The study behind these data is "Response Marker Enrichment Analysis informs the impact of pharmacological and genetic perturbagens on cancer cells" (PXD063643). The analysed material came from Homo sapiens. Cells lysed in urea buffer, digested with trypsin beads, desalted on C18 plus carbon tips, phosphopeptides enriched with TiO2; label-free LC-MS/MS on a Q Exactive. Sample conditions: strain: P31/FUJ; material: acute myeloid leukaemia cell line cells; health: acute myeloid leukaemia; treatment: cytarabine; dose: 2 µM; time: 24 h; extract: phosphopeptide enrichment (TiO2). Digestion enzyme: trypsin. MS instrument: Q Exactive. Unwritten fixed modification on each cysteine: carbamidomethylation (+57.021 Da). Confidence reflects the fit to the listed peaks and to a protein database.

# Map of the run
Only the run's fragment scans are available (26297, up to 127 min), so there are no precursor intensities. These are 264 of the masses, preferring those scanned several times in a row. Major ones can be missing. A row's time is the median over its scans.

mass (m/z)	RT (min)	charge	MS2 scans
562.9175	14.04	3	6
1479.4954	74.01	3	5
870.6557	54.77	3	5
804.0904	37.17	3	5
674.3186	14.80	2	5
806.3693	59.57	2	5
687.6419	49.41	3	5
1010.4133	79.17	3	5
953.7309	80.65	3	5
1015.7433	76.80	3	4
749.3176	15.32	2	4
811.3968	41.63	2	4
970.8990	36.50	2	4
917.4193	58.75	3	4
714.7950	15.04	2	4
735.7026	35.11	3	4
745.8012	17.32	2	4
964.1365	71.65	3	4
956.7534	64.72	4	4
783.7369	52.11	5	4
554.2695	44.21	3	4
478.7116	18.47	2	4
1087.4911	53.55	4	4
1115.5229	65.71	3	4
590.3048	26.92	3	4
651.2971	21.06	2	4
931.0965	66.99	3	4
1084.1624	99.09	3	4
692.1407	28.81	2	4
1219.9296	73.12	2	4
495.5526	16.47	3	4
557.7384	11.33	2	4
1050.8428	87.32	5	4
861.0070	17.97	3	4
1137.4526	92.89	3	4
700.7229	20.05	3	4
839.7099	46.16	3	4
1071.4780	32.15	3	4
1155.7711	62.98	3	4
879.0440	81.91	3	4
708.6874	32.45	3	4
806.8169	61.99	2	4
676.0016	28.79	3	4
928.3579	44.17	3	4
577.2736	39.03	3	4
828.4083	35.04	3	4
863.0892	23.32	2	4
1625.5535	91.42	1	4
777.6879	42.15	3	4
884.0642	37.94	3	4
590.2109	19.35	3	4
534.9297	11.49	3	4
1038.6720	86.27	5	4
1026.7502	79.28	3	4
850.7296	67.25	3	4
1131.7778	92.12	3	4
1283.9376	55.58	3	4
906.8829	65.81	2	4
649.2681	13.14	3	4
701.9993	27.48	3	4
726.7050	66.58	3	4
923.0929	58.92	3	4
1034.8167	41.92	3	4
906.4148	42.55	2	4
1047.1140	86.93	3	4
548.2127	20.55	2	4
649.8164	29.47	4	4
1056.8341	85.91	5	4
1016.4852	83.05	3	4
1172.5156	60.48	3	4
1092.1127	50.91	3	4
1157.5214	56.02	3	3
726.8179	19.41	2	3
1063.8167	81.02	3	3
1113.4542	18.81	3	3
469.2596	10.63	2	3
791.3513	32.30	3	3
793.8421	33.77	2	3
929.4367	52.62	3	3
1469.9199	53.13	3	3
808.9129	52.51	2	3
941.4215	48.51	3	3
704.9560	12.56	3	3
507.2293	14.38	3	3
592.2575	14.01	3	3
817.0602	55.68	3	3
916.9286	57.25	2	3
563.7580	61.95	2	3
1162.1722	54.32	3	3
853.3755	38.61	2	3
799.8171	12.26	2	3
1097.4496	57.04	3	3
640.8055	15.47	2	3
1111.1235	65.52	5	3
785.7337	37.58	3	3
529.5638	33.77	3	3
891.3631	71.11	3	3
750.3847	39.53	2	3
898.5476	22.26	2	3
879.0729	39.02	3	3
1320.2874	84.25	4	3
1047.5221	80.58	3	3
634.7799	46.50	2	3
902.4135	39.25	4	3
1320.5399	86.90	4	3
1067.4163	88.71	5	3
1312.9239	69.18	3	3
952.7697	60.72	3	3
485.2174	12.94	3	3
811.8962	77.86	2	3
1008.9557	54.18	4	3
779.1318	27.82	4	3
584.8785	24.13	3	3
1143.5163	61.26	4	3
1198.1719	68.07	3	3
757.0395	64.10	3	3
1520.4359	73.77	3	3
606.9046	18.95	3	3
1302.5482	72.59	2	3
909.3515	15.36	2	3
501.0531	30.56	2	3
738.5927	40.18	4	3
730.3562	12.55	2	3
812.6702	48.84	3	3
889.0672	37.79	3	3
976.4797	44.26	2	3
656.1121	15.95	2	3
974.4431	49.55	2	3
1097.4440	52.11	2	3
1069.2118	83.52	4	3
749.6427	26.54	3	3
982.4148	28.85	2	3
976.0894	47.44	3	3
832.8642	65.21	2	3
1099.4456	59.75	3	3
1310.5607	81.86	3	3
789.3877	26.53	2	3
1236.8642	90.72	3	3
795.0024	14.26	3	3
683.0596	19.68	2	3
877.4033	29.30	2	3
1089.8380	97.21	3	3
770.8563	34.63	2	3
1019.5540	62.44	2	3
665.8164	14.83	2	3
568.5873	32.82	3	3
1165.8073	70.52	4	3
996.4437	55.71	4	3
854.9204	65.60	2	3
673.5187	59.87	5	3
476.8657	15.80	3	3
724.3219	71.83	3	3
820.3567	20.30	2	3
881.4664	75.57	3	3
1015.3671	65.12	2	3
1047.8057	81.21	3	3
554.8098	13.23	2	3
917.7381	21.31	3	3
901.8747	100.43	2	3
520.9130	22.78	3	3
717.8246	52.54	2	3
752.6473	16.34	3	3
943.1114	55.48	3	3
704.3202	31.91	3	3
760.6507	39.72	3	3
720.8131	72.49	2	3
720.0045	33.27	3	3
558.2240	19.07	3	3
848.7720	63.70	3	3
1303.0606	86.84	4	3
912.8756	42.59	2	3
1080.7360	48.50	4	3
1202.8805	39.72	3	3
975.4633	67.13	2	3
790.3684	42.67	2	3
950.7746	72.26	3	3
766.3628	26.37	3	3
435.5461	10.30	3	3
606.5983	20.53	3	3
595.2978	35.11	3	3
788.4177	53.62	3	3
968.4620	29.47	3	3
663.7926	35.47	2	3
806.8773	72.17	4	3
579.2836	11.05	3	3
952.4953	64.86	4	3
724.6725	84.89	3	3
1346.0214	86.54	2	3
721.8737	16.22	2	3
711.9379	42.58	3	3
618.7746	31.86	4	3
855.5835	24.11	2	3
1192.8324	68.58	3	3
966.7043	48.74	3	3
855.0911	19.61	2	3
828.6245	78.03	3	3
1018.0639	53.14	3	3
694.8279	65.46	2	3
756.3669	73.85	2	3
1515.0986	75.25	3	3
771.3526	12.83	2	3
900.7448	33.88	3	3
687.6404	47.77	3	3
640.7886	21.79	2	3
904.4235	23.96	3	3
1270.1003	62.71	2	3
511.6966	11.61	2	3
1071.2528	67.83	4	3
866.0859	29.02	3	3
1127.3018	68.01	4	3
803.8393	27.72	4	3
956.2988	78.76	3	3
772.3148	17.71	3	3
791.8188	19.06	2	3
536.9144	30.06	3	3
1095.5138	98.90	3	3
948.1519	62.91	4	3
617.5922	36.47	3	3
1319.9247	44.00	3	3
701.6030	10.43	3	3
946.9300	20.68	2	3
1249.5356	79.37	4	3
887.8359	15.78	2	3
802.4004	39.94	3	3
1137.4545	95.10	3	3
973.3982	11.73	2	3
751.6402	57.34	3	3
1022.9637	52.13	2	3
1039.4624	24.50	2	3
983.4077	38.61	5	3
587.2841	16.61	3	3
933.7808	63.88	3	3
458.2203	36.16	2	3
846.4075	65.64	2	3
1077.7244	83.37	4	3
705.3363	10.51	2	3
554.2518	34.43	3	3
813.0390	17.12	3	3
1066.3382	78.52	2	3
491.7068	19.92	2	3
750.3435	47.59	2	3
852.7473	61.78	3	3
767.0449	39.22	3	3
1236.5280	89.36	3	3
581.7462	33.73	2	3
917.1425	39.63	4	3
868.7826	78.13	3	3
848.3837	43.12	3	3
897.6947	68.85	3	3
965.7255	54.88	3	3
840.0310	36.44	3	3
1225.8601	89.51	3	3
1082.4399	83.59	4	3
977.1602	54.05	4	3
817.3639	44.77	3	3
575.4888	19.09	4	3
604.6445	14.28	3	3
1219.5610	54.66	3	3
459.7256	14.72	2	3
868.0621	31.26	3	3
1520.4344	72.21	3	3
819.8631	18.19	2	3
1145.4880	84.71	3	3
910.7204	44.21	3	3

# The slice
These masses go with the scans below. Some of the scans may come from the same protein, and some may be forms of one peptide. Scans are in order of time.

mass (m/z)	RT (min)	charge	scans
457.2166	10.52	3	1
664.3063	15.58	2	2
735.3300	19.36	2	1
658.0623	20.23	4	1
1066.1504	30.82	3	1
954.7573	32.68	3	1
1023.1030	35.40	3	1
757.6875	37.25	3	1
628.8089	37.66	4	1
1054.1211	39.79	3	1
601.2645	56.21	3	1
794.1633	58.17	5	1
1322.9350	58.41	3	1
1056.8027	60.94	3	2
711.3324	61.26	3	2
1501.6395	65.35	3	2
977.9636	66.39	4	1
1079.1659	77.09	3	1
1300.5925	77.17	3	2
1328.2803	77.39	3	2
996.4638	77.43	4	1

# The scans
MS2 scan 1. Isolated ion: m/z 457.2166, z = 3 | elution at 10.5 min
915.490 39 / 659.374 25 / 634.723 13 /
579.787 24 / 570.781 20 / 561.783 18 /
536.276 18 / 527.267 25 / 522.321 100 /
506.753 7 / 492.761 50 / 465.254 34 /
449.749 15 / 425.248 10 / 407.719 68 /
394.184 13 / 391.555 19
Call: ISSS(+79.97)QQHPHLR
Assignment confidence: fairly confident
Competing matches: ISS(+79.97)SQQHPHLR (doubtful)
Localization is not certain.
Source protein: Neurofibromin (NF1, P21359)
Annotated peaks under the best match:
394.184,int QQH
492.761,y8-H3PO4++
522.321,y4+
536.276,y9-H3PO4++
579.787,y10-H3PO4++
659.374,y5+
915.490,y7+

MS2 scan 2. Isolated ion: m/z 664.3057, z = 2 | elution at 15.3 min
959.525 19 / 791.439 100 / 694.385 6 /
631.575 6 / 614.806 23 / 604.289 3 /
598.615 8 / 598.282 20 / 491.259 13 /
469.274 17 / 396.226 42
Call: NSS(+79.97)PAPPQPAPGK
Assignment confidence: leaning
Competing matches: NS(+79.97)SPAPPQPAPGK (doubtful)
Localization is not certain.
Source protein: Cyclin-dependent kinase 12 (CDK12, Q9NYV4)
Annotated peaks under the best match:
396.226,y8++
469.274,y5+
491.259,int PAPPQ
598.282,y12-H2O++
694.385,y7+
791.439,y8+
959.525,y10+

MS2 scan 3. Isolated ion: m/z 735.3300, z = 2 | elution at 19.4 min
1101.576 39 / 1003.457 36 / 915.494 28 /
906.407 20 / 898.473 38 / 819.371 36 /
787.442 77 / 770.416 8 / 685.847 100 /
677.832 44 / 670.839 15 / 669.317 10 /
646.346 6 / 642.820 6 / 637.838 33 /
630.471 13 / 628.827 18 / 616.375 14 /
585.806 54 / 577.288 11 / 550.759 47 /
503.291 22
Call: SNS(+79.97)WQGNLGGNKK
Assignment confidence: fairly confident
Competing matches: S(+79.97)NSWQGNLGGNKK (doubtful)
Localization is not certain.
Source protein: Disintegrin and metalloproteinase domain-containing protein 22 (ADAM22, Q9P0K1)
Annotated peaks under the best match:
503.291,y5+
585.806,y11-H3PO4++
616.375,y6+
642.820,y12-H3PO4++
770.416,y8-NH3+
787.442,y8+
898.473,y9-NH3+
915.494,y9+
1101.576,y10+

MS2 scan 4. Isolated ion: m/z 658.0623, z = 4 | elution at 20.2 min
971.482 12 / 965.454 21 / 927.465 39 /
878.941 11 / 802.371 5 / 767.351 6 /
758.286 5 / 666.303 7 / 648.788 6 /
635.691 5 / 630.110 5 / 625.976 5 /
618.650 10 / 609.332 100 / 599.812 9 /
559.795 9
Call: HSSS(+79.97)PLSPGGPTHLTKPTTTSSSER
Assignment confidence: tentative
Competing matches: HS(+79.97)SSPLSPGGPTHLTKPTTTSSSER (doubtful); HSSSPLS(+79.97)PGGPTHLTKPTTTSSSER (doubtful); HSS(+79.97)SPLSPGGPTHLTKPTTTSSSER (doubtful)
Localization is not certain.
Source protein: Nuclear receptor corepressor 2 (NCOR2, Q9Y618)
Annotated peaks under the best match:
618.650,y18+++
666.303,y6+
758.286,b7-H2O+
767.351,y7+
802.371,y23+++
878.941,y17++
927.465,y18++
965.454,y9+

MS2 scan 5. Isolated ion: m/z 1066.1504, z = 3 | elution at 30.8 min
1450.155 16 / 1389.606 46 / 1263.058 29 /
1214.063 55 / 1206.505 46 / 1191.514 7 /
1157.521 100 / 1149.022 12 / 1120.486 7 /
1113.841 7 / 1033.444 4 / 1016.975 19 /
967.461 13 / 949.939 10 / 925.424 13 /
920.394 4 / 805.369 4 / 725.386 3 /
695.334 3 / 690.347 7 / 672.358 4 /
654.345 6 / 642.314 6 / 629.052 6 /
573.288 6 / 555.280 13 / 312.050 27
Call: VTVDTGVIPASEEKAET(+79.97)PTAAEDDNEGDKK
Assignment confidence: leaning
Competing matches: VTVDTGVIPAS(+79.97)EEKAETPTAAEDDNEGDKK (doubtful)
Localization is not certain.
Source protein: Eukaryotic translation initiation factor 5B (EIF5B, O60841)
Annotated peaks under the best match:
555.280,b6-H2O+
573.288,b6+
642.314,int PASEEK
654.345,b7-H2O+
672.358,b7+
690.347,y6+
805.369,y7+
920.394,y8+
1120.486,y10+
1157.521,y22-H3PO4++
1191.514,y11+
1206.505,y22++
1214.063,y23-H3PO4++
1263.058,y23++
1389.606,y13+

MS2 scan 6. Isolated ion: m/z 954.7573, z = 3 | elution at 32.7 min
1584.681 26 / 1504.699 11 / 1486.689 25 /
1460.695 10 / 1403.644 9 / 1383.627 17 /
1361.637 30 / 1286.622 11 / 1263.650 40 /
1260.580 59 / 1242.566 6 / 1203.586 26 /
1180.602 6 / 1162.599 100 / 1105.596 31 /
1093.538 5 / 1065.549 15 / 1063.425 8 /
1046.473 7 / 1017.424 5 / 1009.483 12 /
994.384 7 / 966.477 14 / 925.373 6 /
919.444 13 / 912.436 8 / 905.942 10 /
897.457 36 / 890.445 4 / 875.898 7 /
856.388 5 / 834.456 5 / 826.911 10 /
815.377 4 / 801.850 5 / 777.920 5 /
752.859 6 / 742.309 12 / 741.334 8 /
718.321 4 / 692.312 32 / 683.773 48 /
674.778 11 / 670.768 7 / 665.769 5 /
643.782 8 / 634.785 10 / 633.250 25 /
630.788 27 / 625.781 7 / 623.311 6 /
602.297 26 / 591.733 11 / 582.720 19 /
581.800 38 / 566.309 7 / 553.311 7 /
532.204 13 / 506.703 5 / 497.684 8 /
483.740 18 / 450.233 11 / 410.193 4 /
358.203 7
Call: RHS(+79.97)SETFSSTTTVTPVS(+79.97)PSFAHNPK
Assignment confidence: doubtful
Competing matches: RHSS(+79.97)ETFSSTTTVTPVS(+79.97)PSFAHNPK (doubtful); RHSSET(+79.97)FSSTTTVTPVS(+79.97)PSFAHNPK (doubtful); RHSSETFS(+79.97)STTTVTPVS(+79.97)PSFAHNPK (doubtful)
Localization is not certain.
Source protein: Insulin receptor substrate 2 (IRS2, Q9Y4H2)
Annotated peaks under the best match:
358.203,y3+
483.740,y9-H3PO4++
497.684,b8-H2O++
506.703,b8++
566.309,y5+
581.800,y11-H3PO4++
591.733,b10-H2O++
630.788,y11++
742.309,b13-H2O++
752.859,b14-H3PO4++
801.850,b14++
897.457,y8+
925.373,b7+
966.477,y9-H3PO4+
994.384,b8-H2O+
1065.549,y10-H3PO4+
1162.599,y11-H3PO4+
1242.566,y11-H2O+
1260.580,y11+
1263.650,y12-H3PO4+
1361.637,y12+
1403.644,b13-H3PO4+
1460.695,y13+
1504.699,b14-H3PO4+
1584.681,b14-H2O+

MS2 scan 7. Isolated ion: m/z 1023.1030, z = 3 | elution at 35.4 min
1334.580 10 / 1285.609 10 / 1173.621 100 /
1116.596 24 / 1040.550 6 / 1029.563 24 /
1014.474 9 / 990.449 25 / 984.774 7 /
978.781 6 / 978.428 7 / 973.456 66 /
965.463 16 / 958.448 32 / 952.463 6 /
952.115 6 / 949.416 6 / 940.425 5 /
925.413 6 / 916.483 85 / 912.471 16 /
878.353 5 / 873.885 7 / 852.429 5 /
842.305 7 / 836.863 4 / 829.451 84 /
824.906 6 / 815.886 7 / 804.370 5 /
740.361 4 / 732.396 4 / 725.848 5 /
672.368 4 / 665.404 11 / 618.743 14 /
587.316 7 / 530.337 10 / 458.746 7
Call: SS(+79.97)QGTESGKDS(+79.97)EQENGLGSLSPSDLNKR
Assignment confidence: doubtful
Competing matches: SSQGTES(+79.97)GKDS(+79.97)EQENGLGSLSPSDLNKR (doubtful); SSQGT(+79.97)ESGKDS(+79.97)EQENGLGSLSPSDLNKR (doubtful); S(+79.97)SQGTESGKDS(+79.97)EQENGLGSLSPSDLNKR (doubtful)
Localization is not certain.
Source protein: Telomerase-binding protein EST1A (SMG6, Q86US8), if the peptide is right
Annotated peaks under the best match:
458.746,y8++
530.337,y4+
587.316,y11++
672.368,y13++
732.396,y6+
829.451,y7+
842.305,b16-H3PO4++
916.483,y8+
990.449,parent-H3PO4+++
1014.474,y19-H3PO4++
1029.563,y9+
1116.596,y10+
1173.621,y11+
1334.580,y25-NH3++

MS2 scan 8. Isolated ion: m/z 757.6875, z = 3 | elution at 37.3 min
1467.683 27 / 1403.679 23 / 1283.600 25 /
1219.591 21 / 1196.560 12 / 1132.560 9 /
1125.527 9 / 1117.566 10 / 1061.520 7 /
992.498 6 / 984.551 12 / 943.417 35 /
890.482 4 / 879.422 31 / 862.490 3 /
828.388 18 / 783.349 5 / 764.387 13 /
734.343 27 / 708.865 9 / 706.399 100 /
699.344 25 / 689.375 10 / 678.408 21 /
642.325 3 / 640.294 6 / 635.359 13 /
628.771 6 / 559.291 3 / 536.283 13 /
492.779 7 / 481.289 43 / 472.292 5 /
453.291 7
Call: QRPVPQPSSAS(+79.97)LDEYTLM(+15.99)R
Assignment confidence: tentative
Competing matches: QRPVPQPSS(+79.97)ASLDEYTLM(+15.99)R (doubtful); QRPVPQPS(+79.97)SASLDEYTLM(+15.99)R (doubtful)
Localization is not certain.
Source protein: Insulin receptor substrate 2 (IRS2, Q9Y4H2)
Annotated peaks under the best match:
453.291,a4+
481.289,b4+
536.283,y4+
559.291,b11-H3PO4++
689.375,b6-NH3+
699.344,y5+
706.399,b6+
734.343,y13-H3PO4++
764.387,y6-CH4SO+
828.388,y6+
862.490,a8+
879.422,y7-CH4SO+
890.482,b8+
943.417,y7+
992.498,y8-CH4SO+
1117.566,b11-H3PO4+
1125.527,y9-H3PO4+
1196.560,y10-H3PO4+
1283.600,y11-H3PO4+
1467.683,y13-H3PO4+

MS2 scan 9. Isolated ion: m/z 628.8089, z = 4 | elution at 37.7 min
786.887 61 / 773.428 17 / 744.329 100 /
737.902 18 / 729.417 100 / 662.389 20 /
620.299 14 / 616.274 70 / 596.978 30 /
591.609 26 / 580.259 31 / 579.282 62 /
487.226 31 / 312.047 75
Call: HTTFEQPVFSVSKQS(+79.97)PPISTSK
Assignment confidence: leaning
Competing matches: HTTFEQPVFSVS(+79.97)KQSPPISTSK (doubtful)
Localization is not certain.
Source protein: Dual specificity protein kinase TTK (TTK, P33981)
Annotated peaks under the best match:
487.226,b4+
616.274,b5+
620.299,y11++
729.417,y7+
737.902,y14-H3PO4++
744.329,b6+
786.887,y14++

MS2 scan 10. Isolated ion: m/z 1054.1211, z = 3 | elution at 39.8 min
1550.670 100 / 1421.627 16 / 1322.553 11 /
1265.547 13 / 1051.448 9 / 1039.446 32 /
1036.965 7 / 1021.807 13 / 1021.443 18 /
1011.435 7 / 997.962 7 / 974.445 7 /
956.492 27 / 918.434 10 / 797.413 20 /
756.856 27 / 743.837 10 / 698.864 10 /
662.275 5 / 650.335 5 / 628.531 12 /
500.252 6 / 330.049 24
Call: SLGYHGSSYSPEGVEPVS(+79.97)PVSS(+79.97)PSLTHDK
Assignment confidence: leaning
Competing matches: SLGYHGSSYSPEGVEPVS(+79.97)PVS(+79.97)SPSLTHDK (doubtful); SLGYHGSSYSPEGVEPVSPVS(+79.97)S(+79.97)PSLTHDK (doubtful)
Localization is not certain.
Source protein: Nuclear receptor corepressor 2 (NCOR2, Q9Y618)
Annotated peaks under the best match:
500.252,y4+
756.856,y14-H3PO4++
797.413,y7+
1021.443,b10-H2O+
1039.446,b10+
1051.448,y9+
1265.547,b12+
1322.553,b13+
1421.627,b14+
1550.670,b15+

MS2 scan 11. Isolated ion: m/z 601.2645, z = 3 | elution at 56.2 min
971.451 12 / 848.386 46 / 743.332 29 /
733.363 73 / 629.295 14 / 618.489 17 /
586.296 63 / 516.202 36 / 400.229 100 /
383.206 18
Call: S(+79.97)PGEYINIDFGEPGAR
Assignment confidence: fairly confident
Source protein: Insulin receptor substrate 2 (IRS2, Q9Y4H2)
Annotated peaks:
383.206,y4-NH3+
400.229,y4+
516.202,b5-H3PO4+
586.296,y6+
629.295,b6-H3PO4+
733.363,y7+
743.332,b7-H3PO4+
848.386,y8+
971.451,b9-H3PO4+

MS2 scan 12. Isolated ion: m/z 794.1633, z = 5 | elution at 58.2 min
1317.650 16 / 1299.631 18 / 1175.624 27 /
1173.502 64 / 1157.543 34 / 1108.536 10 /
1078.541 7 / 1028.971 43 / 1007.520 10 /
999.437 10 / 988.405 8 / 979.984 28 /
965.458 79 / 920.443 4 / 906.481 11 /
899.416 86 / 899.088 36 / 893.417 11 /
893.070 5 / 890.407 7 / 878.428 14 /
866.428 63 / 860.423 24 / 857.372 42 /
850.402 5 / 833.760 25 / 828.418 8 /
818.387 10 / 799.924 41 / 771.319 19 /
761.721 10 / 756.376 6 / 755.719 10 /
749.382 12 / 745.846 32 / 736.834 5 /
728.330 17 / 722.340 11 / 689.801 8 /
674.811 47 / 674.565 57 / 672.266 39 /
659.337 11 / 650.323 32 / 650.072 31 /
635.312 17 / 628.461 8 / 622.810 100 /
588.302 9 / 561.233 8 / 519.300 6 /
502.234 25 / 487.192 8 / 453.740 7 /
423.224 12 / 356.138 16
Call: MELGAPEEMGQVPPLDS(+79.97)RPSS(+79.97)PALYFTHDASLVHK
Assignment confidence: tentative
Competing matches: MELGAPEEMGQVPPLDSRPS(+79.97)S(+79.97)PALYFTHDASLVHK (doubtful); MELGAPEEMGQVPPLDS(+79.97)RPS(+79.97)SPALYFTHDASLVHK (doubtful)
Localization is not certain.
Source protein: TSC22 domain family protein 4 (TSC22D4, Q9Y3Q8)
Annotated peaks under the best match:
423.224,int PPLD
453.740,y8++
502.234,b5+
650.323,y11-H2O++
659.337,y11++
672.266,int PEEMGQ
728.330,b7+
799.924,y14++
857.372,b8+
899.088,y23+++
899.416,y23+++ isotope
906.481,y8+
988.405,b9+
1007.520,y9+
1173.502,b11+
1299.631,y11-H2O+
1317.650,y11+

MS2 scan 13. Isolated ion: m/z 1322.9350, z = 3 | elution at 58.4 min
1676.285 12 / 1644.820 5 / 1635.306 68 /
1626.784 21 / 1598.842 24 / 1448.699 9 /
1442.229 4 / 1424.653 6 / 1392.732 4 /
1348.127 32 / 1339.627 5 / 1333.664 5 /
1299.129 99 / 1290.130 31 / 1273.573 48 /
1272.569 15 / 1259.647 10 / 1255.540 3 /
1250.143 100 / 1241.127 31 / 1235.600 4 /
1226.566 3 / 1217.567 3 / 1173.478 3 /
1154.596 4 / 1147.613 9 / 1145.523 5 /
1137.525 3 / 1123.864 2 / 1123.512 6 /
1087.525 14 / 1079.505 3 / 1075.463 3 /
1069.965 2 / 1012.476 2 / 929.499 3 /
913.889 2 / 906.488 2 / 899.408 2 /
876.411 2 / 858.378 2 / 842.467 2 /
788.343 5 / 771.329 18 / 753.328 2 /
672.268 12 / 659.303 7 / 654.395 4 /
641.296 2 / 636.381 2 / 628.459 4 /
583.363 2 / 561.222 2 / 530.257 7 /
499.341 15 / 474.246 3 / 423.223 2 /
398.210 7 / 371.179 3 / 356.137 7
Call: MELGAPEEMGQVPPLDS(+79.97)RPSS(+79.97)PALYFTHDASLVHK
Assignment confidence: doubtful
Competing matches: MELGAPEEMGQVPPLDSRPS(+79.97)S(+79.97)PALYFTHDASLVHK (doubtful)
Localization is not certain.
Source protein: TSC22 domain family protein 4 (TSC22D4, Q9Y3Q8), if the peptide is right
Annotated peaks under the best match:
423.223,int PPLD
583.363,y5+
636.381,y6-H2O+
654.395,y6+
672.268,int PEEMGQ
906.488,y8+
1145.523,y20-H3PO4++
1154.596,y10+
1173.478,b11+
1255.540,b12-NH3+
1272.569,b12+
1299.129,y23-H3PO4++
1339.627,y23-NH3++
1348.127,y23++
1598.842,y14+
1676.285,y29-NH3++

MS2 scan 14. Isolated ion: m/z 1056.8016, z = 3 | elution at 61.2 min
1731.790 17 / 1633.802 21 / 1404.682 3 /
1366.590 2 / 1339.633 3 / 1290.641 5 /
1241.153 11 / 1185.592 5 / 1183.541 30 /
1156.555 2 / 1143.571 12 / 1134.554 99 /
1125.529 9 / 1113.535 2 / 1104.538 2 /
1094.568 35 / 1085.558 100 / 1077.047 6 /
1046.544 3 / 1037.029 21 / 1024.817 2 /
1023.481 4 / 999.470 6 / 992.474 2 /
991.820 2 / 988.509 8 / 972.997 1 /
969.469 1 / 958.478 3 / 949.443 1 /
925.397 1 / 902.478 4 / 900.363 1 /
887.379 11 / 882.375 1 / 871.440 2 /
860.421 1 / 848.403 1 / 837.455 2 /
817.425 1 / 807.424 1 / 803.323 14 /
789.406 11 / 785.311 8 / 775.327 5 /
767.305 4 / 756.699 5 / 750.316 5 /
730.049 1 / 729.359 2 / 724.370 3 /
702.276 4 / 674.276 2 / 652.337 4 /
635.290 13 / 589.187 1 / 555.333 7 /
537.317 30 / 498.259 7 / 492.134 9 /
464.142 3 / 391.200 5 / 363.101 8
Call: SCDEPLTPPPHS(+79.97)PTSMLQLIHDPVS(+79.97)PR
Assignment confidence: leaning
Competing matches: SCDEPLTPPPHSPTS(+79.97)MLQLIHDPVS(+79.97)PR (doubtful); SCDEPLTPPPHSPT(+79.97)SMLQLIHDPVS(+79.97)PR (doubtful)
Localization is not certain.
Source protein: Lysine-specific demethylase 2A (KDM2A, Q9Y2K7)
Annotated peaks under the best match:
363.101,b3+
464.142,a4+
492.134,b4+
537.317,y5-H3PO4+
589.187,b5+
635.290,y5+
652.337,y6-H3PO4+
674.276,a6+
702.276,b6+
750.316,y6+
775.327,a7+
785.311,b7-H2O+
789.406,y7-H3PO4+
803.323,b7+
882.375,b8-H2O+
887.379,y7+
900.363,b8+
902.478,y8-H3PO4+
1113.535,y9+
1134.554,y20-H3PO4++
1183.541,y20++

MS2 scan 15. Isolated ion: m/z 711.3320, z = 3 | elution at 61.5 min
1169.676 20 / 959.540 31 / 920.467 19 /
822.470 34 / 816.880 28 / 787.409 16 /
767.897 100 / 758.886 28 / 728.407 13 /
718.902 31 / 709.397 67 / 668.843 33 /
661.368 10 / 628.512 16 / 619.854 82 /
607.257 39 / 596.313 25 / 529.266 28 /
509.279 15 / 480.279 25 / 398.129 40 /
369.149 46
Call: EAGELPTS(+79.97)PLHLLSPGT(+79.97)PR
Assignment confidence: fairly confident
Source protein: Lethal(3)malignant brain tumor-like protein 2 (L3MBTL2, Q969R5)
Annotated peaks:
480.279,y9-H3PO4++
509.279,y5-H3PO4+
529.266,y9++
596.313,y6-H3PO4+
607.257,y5+
668.843,y12-H3PO4++
709.397,y7-H3PO4+
767.897,y14-H3PO4++
816.880,y14++
822.470,y8-H3PO4+
920.467,y8+
959.540,y9-H3PO4+
1169.676,y11-H3PO4+

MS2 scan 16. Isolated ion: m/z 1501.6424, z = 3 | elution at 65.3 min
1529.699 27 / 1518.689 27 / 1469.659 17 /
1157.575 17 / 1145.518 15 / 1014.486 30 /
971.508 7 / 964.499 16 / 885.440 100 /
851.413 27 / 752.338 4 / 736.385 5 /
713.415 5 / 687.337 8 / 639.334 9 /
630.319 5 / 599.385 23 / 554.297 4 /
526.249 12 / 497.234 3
Call: VPEPEALDLPDDLNLDS(+79.97)EDKNGGEDTDNEEGEEENPLEIK
Assignment confidence: tentative
Competing matches: VPEPEALDLPDDLNLDSEDKNGGEDT(+79.97)DNEEGEEENPLEIK (doubtful)
Localization is not certain.
Source protein: Midasin (MDN1, Q9NU22), if the peptide is right
Annotated peaks under the best match:
526.249,int PEALD
599.385,y5+
639.334,int PEALDL
713.415,y6+
736.385,b7+
851.413,b8+
964.499,b9+
971.508,y8+
1157.575,y10+
1529.699,y13+

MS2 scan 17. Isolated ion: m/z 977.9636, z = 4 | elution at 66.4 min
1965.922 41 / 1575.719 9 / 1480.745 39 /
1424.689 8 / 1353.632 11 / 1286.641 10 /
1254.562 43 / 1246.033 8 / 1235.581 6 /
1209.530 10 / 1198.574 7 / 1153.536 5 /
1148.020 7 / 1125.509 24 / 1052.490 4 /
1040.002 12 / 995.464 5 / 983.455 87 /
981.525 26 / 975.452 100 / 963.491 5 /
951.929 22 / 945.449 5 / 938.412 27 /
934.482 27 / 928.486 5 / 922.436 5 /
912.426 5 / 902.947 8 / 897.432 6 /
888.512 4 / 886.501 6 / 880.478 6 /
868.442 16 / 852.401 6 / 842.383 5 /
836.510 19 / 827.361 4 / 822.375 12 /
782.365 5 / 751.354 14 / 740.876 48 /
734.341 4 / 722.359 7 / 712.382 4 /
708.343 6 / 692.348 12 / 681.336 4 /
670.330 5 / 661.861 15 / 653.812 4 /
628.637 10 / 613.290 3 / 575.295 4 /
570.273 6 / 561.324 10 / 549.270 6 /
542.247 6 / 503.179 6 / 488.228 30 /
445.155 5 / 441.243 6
Call: PTLEEGLQLPS(+79.97)PTATSQLPLESDAVECLNYQHYK
Assignment confidence: leaning
Competing matches: PTLEEGLQLPSPTATS(+79.97)QLPLESDAVECLNYQHYK (doubtful)
Localization is not certain.
Source protein: Heterogeneous nuclear ribonucleoprotein K (HNRNPK, P61978), if the peptide is right
Annotated peaks under the best match:
542.247,int PLESD
570.273,b5+
575.295,y4+
852.401,y6+
868.442,b8+
981.525,b9+
983.455,y16++
1040.002,y17++
1125.509,y8+
1254.562,y9+
1353.632,y10+
1965.922,y16+

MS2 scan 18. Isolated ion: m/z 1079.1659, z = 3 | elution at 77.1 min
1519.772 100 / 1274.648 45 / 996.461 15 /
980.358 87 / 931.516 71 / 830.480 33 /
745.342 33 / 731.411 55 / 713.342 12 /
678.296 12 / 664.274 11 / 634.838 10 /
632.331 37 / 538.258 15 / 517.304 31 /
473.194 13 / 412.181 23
Call: NDS(+79.97)LYGISNIDTTIEGTSDDLTVVDAASLR
Assignment confidence: tentative
Competing matches: NDSLYGIS(+79.97)NIDTTIEGTSDDLTVVDAASLR (doubtful); NDSLYGISNIDTT(+79.97)IEGTSDDLTVVDAASLR (doubtful); NDSLYGISNIDT(+79.97)TIEGTSDDLTVVDAASLR (doubtful)
Localization is not certain.
Source protein: Isoform 4 of Mitochondrial fission factor (MFF, Q9GZY8-4), if the peptide is right
Annotated peaks under the best match:
412.181,b4-H3PO4+
517.304,y5+
632.331,y6+
731.411,y7+
745.342,b7-H3PO4+
830.480,y8+
931.516,y9+
1274.648,y12+
1519.772,y15+

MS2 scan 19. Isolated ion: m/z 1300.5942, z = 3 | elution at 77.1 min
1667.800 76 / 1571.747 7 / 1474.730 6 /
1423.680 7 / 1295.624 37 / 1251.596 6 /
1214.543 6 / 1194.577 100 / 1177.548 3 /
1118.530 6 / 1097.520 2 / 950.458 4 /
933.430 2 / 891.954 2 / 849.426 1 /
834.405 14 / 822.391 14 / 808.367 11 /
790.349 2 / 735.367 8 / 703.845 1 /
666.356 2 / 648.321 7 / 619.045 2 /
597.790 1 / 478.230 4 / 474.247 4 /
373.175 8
Call: GQYYGGS(+79.97)LPNVNQIGSGTMDLPFQTPFQSSGLDTSR
Assignment confidence: leaning
Competing matches: GQYYGGSLPNVNQIGS(+79.97)GTMDLPFQTPFQSSGLDTSR (doubtful); GQYYGGSLPNVNQIGSGT(+79.97)MDLPFQTPFQSSGLDTSR (doubtful)
Localization is not certain.
Source protein: CREB-regulated transcription coactivator 1 (CRTC1, Q6UUV9)
Annotated peaks under the best match:
478.230,y4+
597.790,y11++
666.356,int PNVNQI
735.367,y7+
808.367,b8-H3PO4+
822.391,y8+
834.405,y15++
933.430,y9-NH3+
950.458,y9+
1097.520,y10+
1118.530,b11-H3PO4+
1177.548,y11-NH3+
1194.577,y11+
1295.624,y12+
1423.680,y13+
1667.800,y15+

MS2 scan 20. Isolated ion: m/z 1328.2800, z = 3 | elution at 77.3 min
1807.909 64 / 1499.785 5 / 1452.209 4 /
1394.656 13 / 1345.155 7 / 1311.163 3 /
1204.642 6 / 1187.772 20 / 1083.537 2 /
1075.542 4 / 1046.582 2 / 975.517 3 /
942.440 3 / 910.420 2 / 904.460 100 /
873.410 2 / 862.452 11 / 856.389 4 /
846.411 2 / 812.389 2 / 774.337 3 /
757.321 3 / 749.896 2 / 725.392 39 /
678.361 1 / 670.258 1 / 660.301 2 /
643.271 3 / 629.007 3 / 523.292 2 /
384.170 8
Call: LLPNGDYLNVS(+79.97)PSDAVTT(+79.97)GTPPDFFSAALHPGGEPLR
Assignment confidence: doubtful
Competing matches: LLPNGDYLNVS(+79.97)PSDAVT(+79.97)TGTPPDFFSAALHPGGEPLR (doubtful); LLPNGDYLNVS(+79.97)PSDAVTTGT(+79.97)PPDFFSAALHPGGEPLR (doubtful); LLPNGDYLNVS(+79.97)PS(+79.97)DAVTTGTPPDFFSAALHPGGEPLR (doubtful)
Localization is not certain.
Source protein: Insulin receptor substrate 2 (IRS2, Q9Y4H2), if the peptide is right
Annotated peaks under the best match:
660.301,int PNGDYL
725.392,y7+
749.896,y14++
862.452,y8+
904.460,y17++
1046.582,y10+
1075.542,y21-H3PO4++
1204.642,y12+
1807.909,y17+

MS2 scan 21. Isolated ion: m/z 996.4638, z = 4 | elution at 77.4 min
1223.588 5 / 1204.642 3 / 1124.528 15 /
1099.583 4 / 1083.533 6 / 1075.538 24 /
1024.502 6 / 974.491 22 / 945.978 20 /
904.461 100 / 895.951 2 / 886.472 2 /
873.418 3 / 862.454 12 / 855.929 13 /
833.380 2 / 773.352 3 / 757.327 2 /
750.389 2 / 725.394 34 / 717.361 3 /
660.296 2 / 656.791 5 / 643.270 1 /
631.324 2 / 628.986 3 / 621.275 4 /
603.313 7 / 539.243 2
Call: LLPNGDYLNVS(+79.97)PSDAVTTGT(+79.97)PPDFFSAALHPGGEPLR
Assignment confidence: tentative
Competing matches: LLPNGDYLNVSPS(+79.97)DAVTTGT(+79.97)PPDFFSAALHPGGEPLR (doubtful)
Localization is not certain.
Source protein: Insulin receptor substrate 2 (IRS2, Q9Y4H2), if the peptide is right
Annotated peaks under the best match:
603.313,y17+++
660.296,int PNGDYL
725.394,y7+
855.929,y16++
862.454,y8+
886.472,b8+
895.951,y17-NH3++
904.461,y17++
945.978,y18-H3PO4++
974.491,y19-H3PO4++
1075.538,y21-H3PO4++
1099.583,b10+
1124.528,y21++
1204.642,y12+

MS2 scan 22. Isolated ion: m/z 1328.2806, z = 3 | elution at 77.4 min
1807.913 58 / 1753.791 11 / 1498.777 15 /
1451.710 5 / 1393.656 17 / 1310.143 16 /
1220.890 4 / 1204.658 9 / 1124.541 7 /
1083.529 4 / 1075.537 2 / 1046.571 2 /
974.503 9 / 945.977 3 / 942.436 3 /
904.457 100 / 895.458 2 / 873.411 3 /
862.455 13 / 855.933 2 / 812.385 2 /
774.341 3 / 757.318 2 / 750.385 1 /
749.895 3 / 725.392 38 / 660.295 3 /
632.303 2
Call: LLPNGDYLNVS(+79.97)PSDAVTTGT(+79.97)PPDFFSAALHPGGEPLR
Assignment confidence: tentative
Competing matches: LLPNGDYLNVS(+79.97)PSDAVT(+79.97)TGTPPDFFSAALHPGGEPLR (doubtful); LLPNGDYLNVS(+79.97)PSDAVTT(+79.97)GTPPDFFSAALHPGGEPLR (doubtful); LLPNGDY(+79.97)LNVSPSDAVTTGT(+79.97)PPDFFSAALHPGGEPLR (doubtful)
Localization is not certain.
Source protein: Insulin receptor substrate 2 (IRS2, Q9Y4H2), if the peptide is right
Annotated peaks under the best match:
660.295,int PNGDYL
725.392,y7+
749.895,y14++
855.933,y16++
862.455,y8+
895.458,y17-H2O++
904.457,y17++
945.977,y18-H3PO4++
974.503,y19-H3PO4++
1046.571,y10+
1075.537,y21-H3PO4++
1124.541,y21++
1204.658,y12+
1310.143,y26-H3PO4++
1393.656,y27-H3PO4++
1498.777,y14+
1807.913,y17+

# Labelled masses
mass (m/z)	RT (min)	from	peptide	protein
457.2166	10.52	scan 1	ISSS(+79.97)QQHPHLR (site uncertain)	NF1
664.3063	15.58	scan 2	NSS(+79.97)PAPPQPAPGK (site uncertain)	CDK12
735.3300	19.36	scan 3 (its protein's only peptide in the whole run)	SNS(+79.97)WQGNLGGNKK (site uncertain)	ADAM22 (rests on one peptide)
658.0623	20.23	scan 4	HSSS(+79.97)PLSPGGPTHLTKPTTTSSSER (site uncertain)	NCOR2
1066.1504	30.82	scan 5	VTVDTGVIPASEEKAET(+79.97)PTAAEDDNEGDKK (site uncertain)	EIF5B
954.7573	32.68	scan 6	RHS(+79.97)SETFSSTTTVTPVS(+79.97)PSFAHNPK (site uncertain)	IRS2
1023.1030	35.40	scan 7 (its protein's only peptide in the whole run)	SS(+79.97)QGTESGKDS(+79.97)EQENGLGSLSPSDLNKR (only a guess)	SMG6, if the peptide is right (rests on one peptide)
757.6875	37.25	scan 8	QRPVPQPSSAS(+79.97)LDEYTLM(+15.99)R (site uncertain)	IRS2
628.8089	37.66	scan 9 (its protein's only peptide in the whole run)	HTTFEQPVFSVSKQS(+79.97)PPISTSK (site uncertain)	TTK (rests on one peptide)
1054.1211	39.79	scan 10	SLGYHGSSYSPEGVEPVS(+79.97)PVSS(+79.97)PSLTHDK (site uncertain)	NCOR2
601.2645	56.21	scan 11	S(+79.97)PGEYINIDFGEPGAR	IRS2
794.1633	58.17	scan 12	MELGAPEEMGQVPPLDS(+79.97)RPSS(+79.97)PALYFTHDASLVHK (site uncertain)	TSC22D4
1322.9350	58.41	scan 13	MELGAPEEMGQVPPLDS(+79.97)RPSS(+79.97)PALYFTHDASLVHK (only a guess)	TSC22D4, if the peptide is right
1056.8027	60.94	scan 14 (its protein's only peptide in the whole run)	SCDEPLTPPPHS(+79.97)PTSMLQLIHDPVS(+79.97)PR (site uncertain)	KDM2A (rests on one peptide)
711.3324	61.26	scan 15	EAGELPTS(+79.97)PLHLLSPGT(+79.97)PR	L3MBTL2
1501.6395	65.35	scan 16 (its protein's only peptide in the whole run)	VPEPEALDLPDDLNLDS(+79.97)EDKNGGEDTDNEEGEEENPLEIK (only a guess)	MDN1, if the peptide is right (rests on one peptide)
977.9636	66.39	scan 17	PTLEEGLQLPS(+79.97)PTATSQLPLESDAVECLNYQHYK (uncertain)	HNRNPK, if the peptide is right
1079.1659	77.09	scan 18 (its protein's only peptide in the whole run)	NDS(+79.97)LYGISNIDTTIEGTSDDLTVVDAASLR (only a guess)	MFF, if the peptide is right (rests on one peptide)
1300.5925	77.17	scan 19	GQYYGGS(+79.97)LPNVNQIGSGTMDLPFQTPFQSSGLDTSR (site uncertain)	CRTC1
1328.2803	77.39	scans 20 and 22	LLPNGDYLNVS(+79.97)PSDAVTTGT(+79.97)PPDFFSAALHPGGEPLR (uncertain)	IRS2, if the peptide is right
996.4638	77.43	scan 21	LLPNGDYLNVS(+79.97)PSDAVTTGT(+79.97)PPDFFSAALHPGGEPLR (uncertain)	IRS2, if the peptide is right

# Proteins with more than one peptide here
- Scans 4 and 10: 2 peptides of Nuclear receptor corepressor 2 (NCOR2, Q9Y618). These scans cover residues 1772-1796 and 2037-2065 of its 2514 residues.
- Scans 6, 8 and 11: 3 peptides of Insulin receptor substrate 2 (IRS2, Q9Y4H2). These scans cover residues 584-602, 915-930 and 1146-1170 of its 1338 residues. Scans 20, 21 and 22 may belong here too.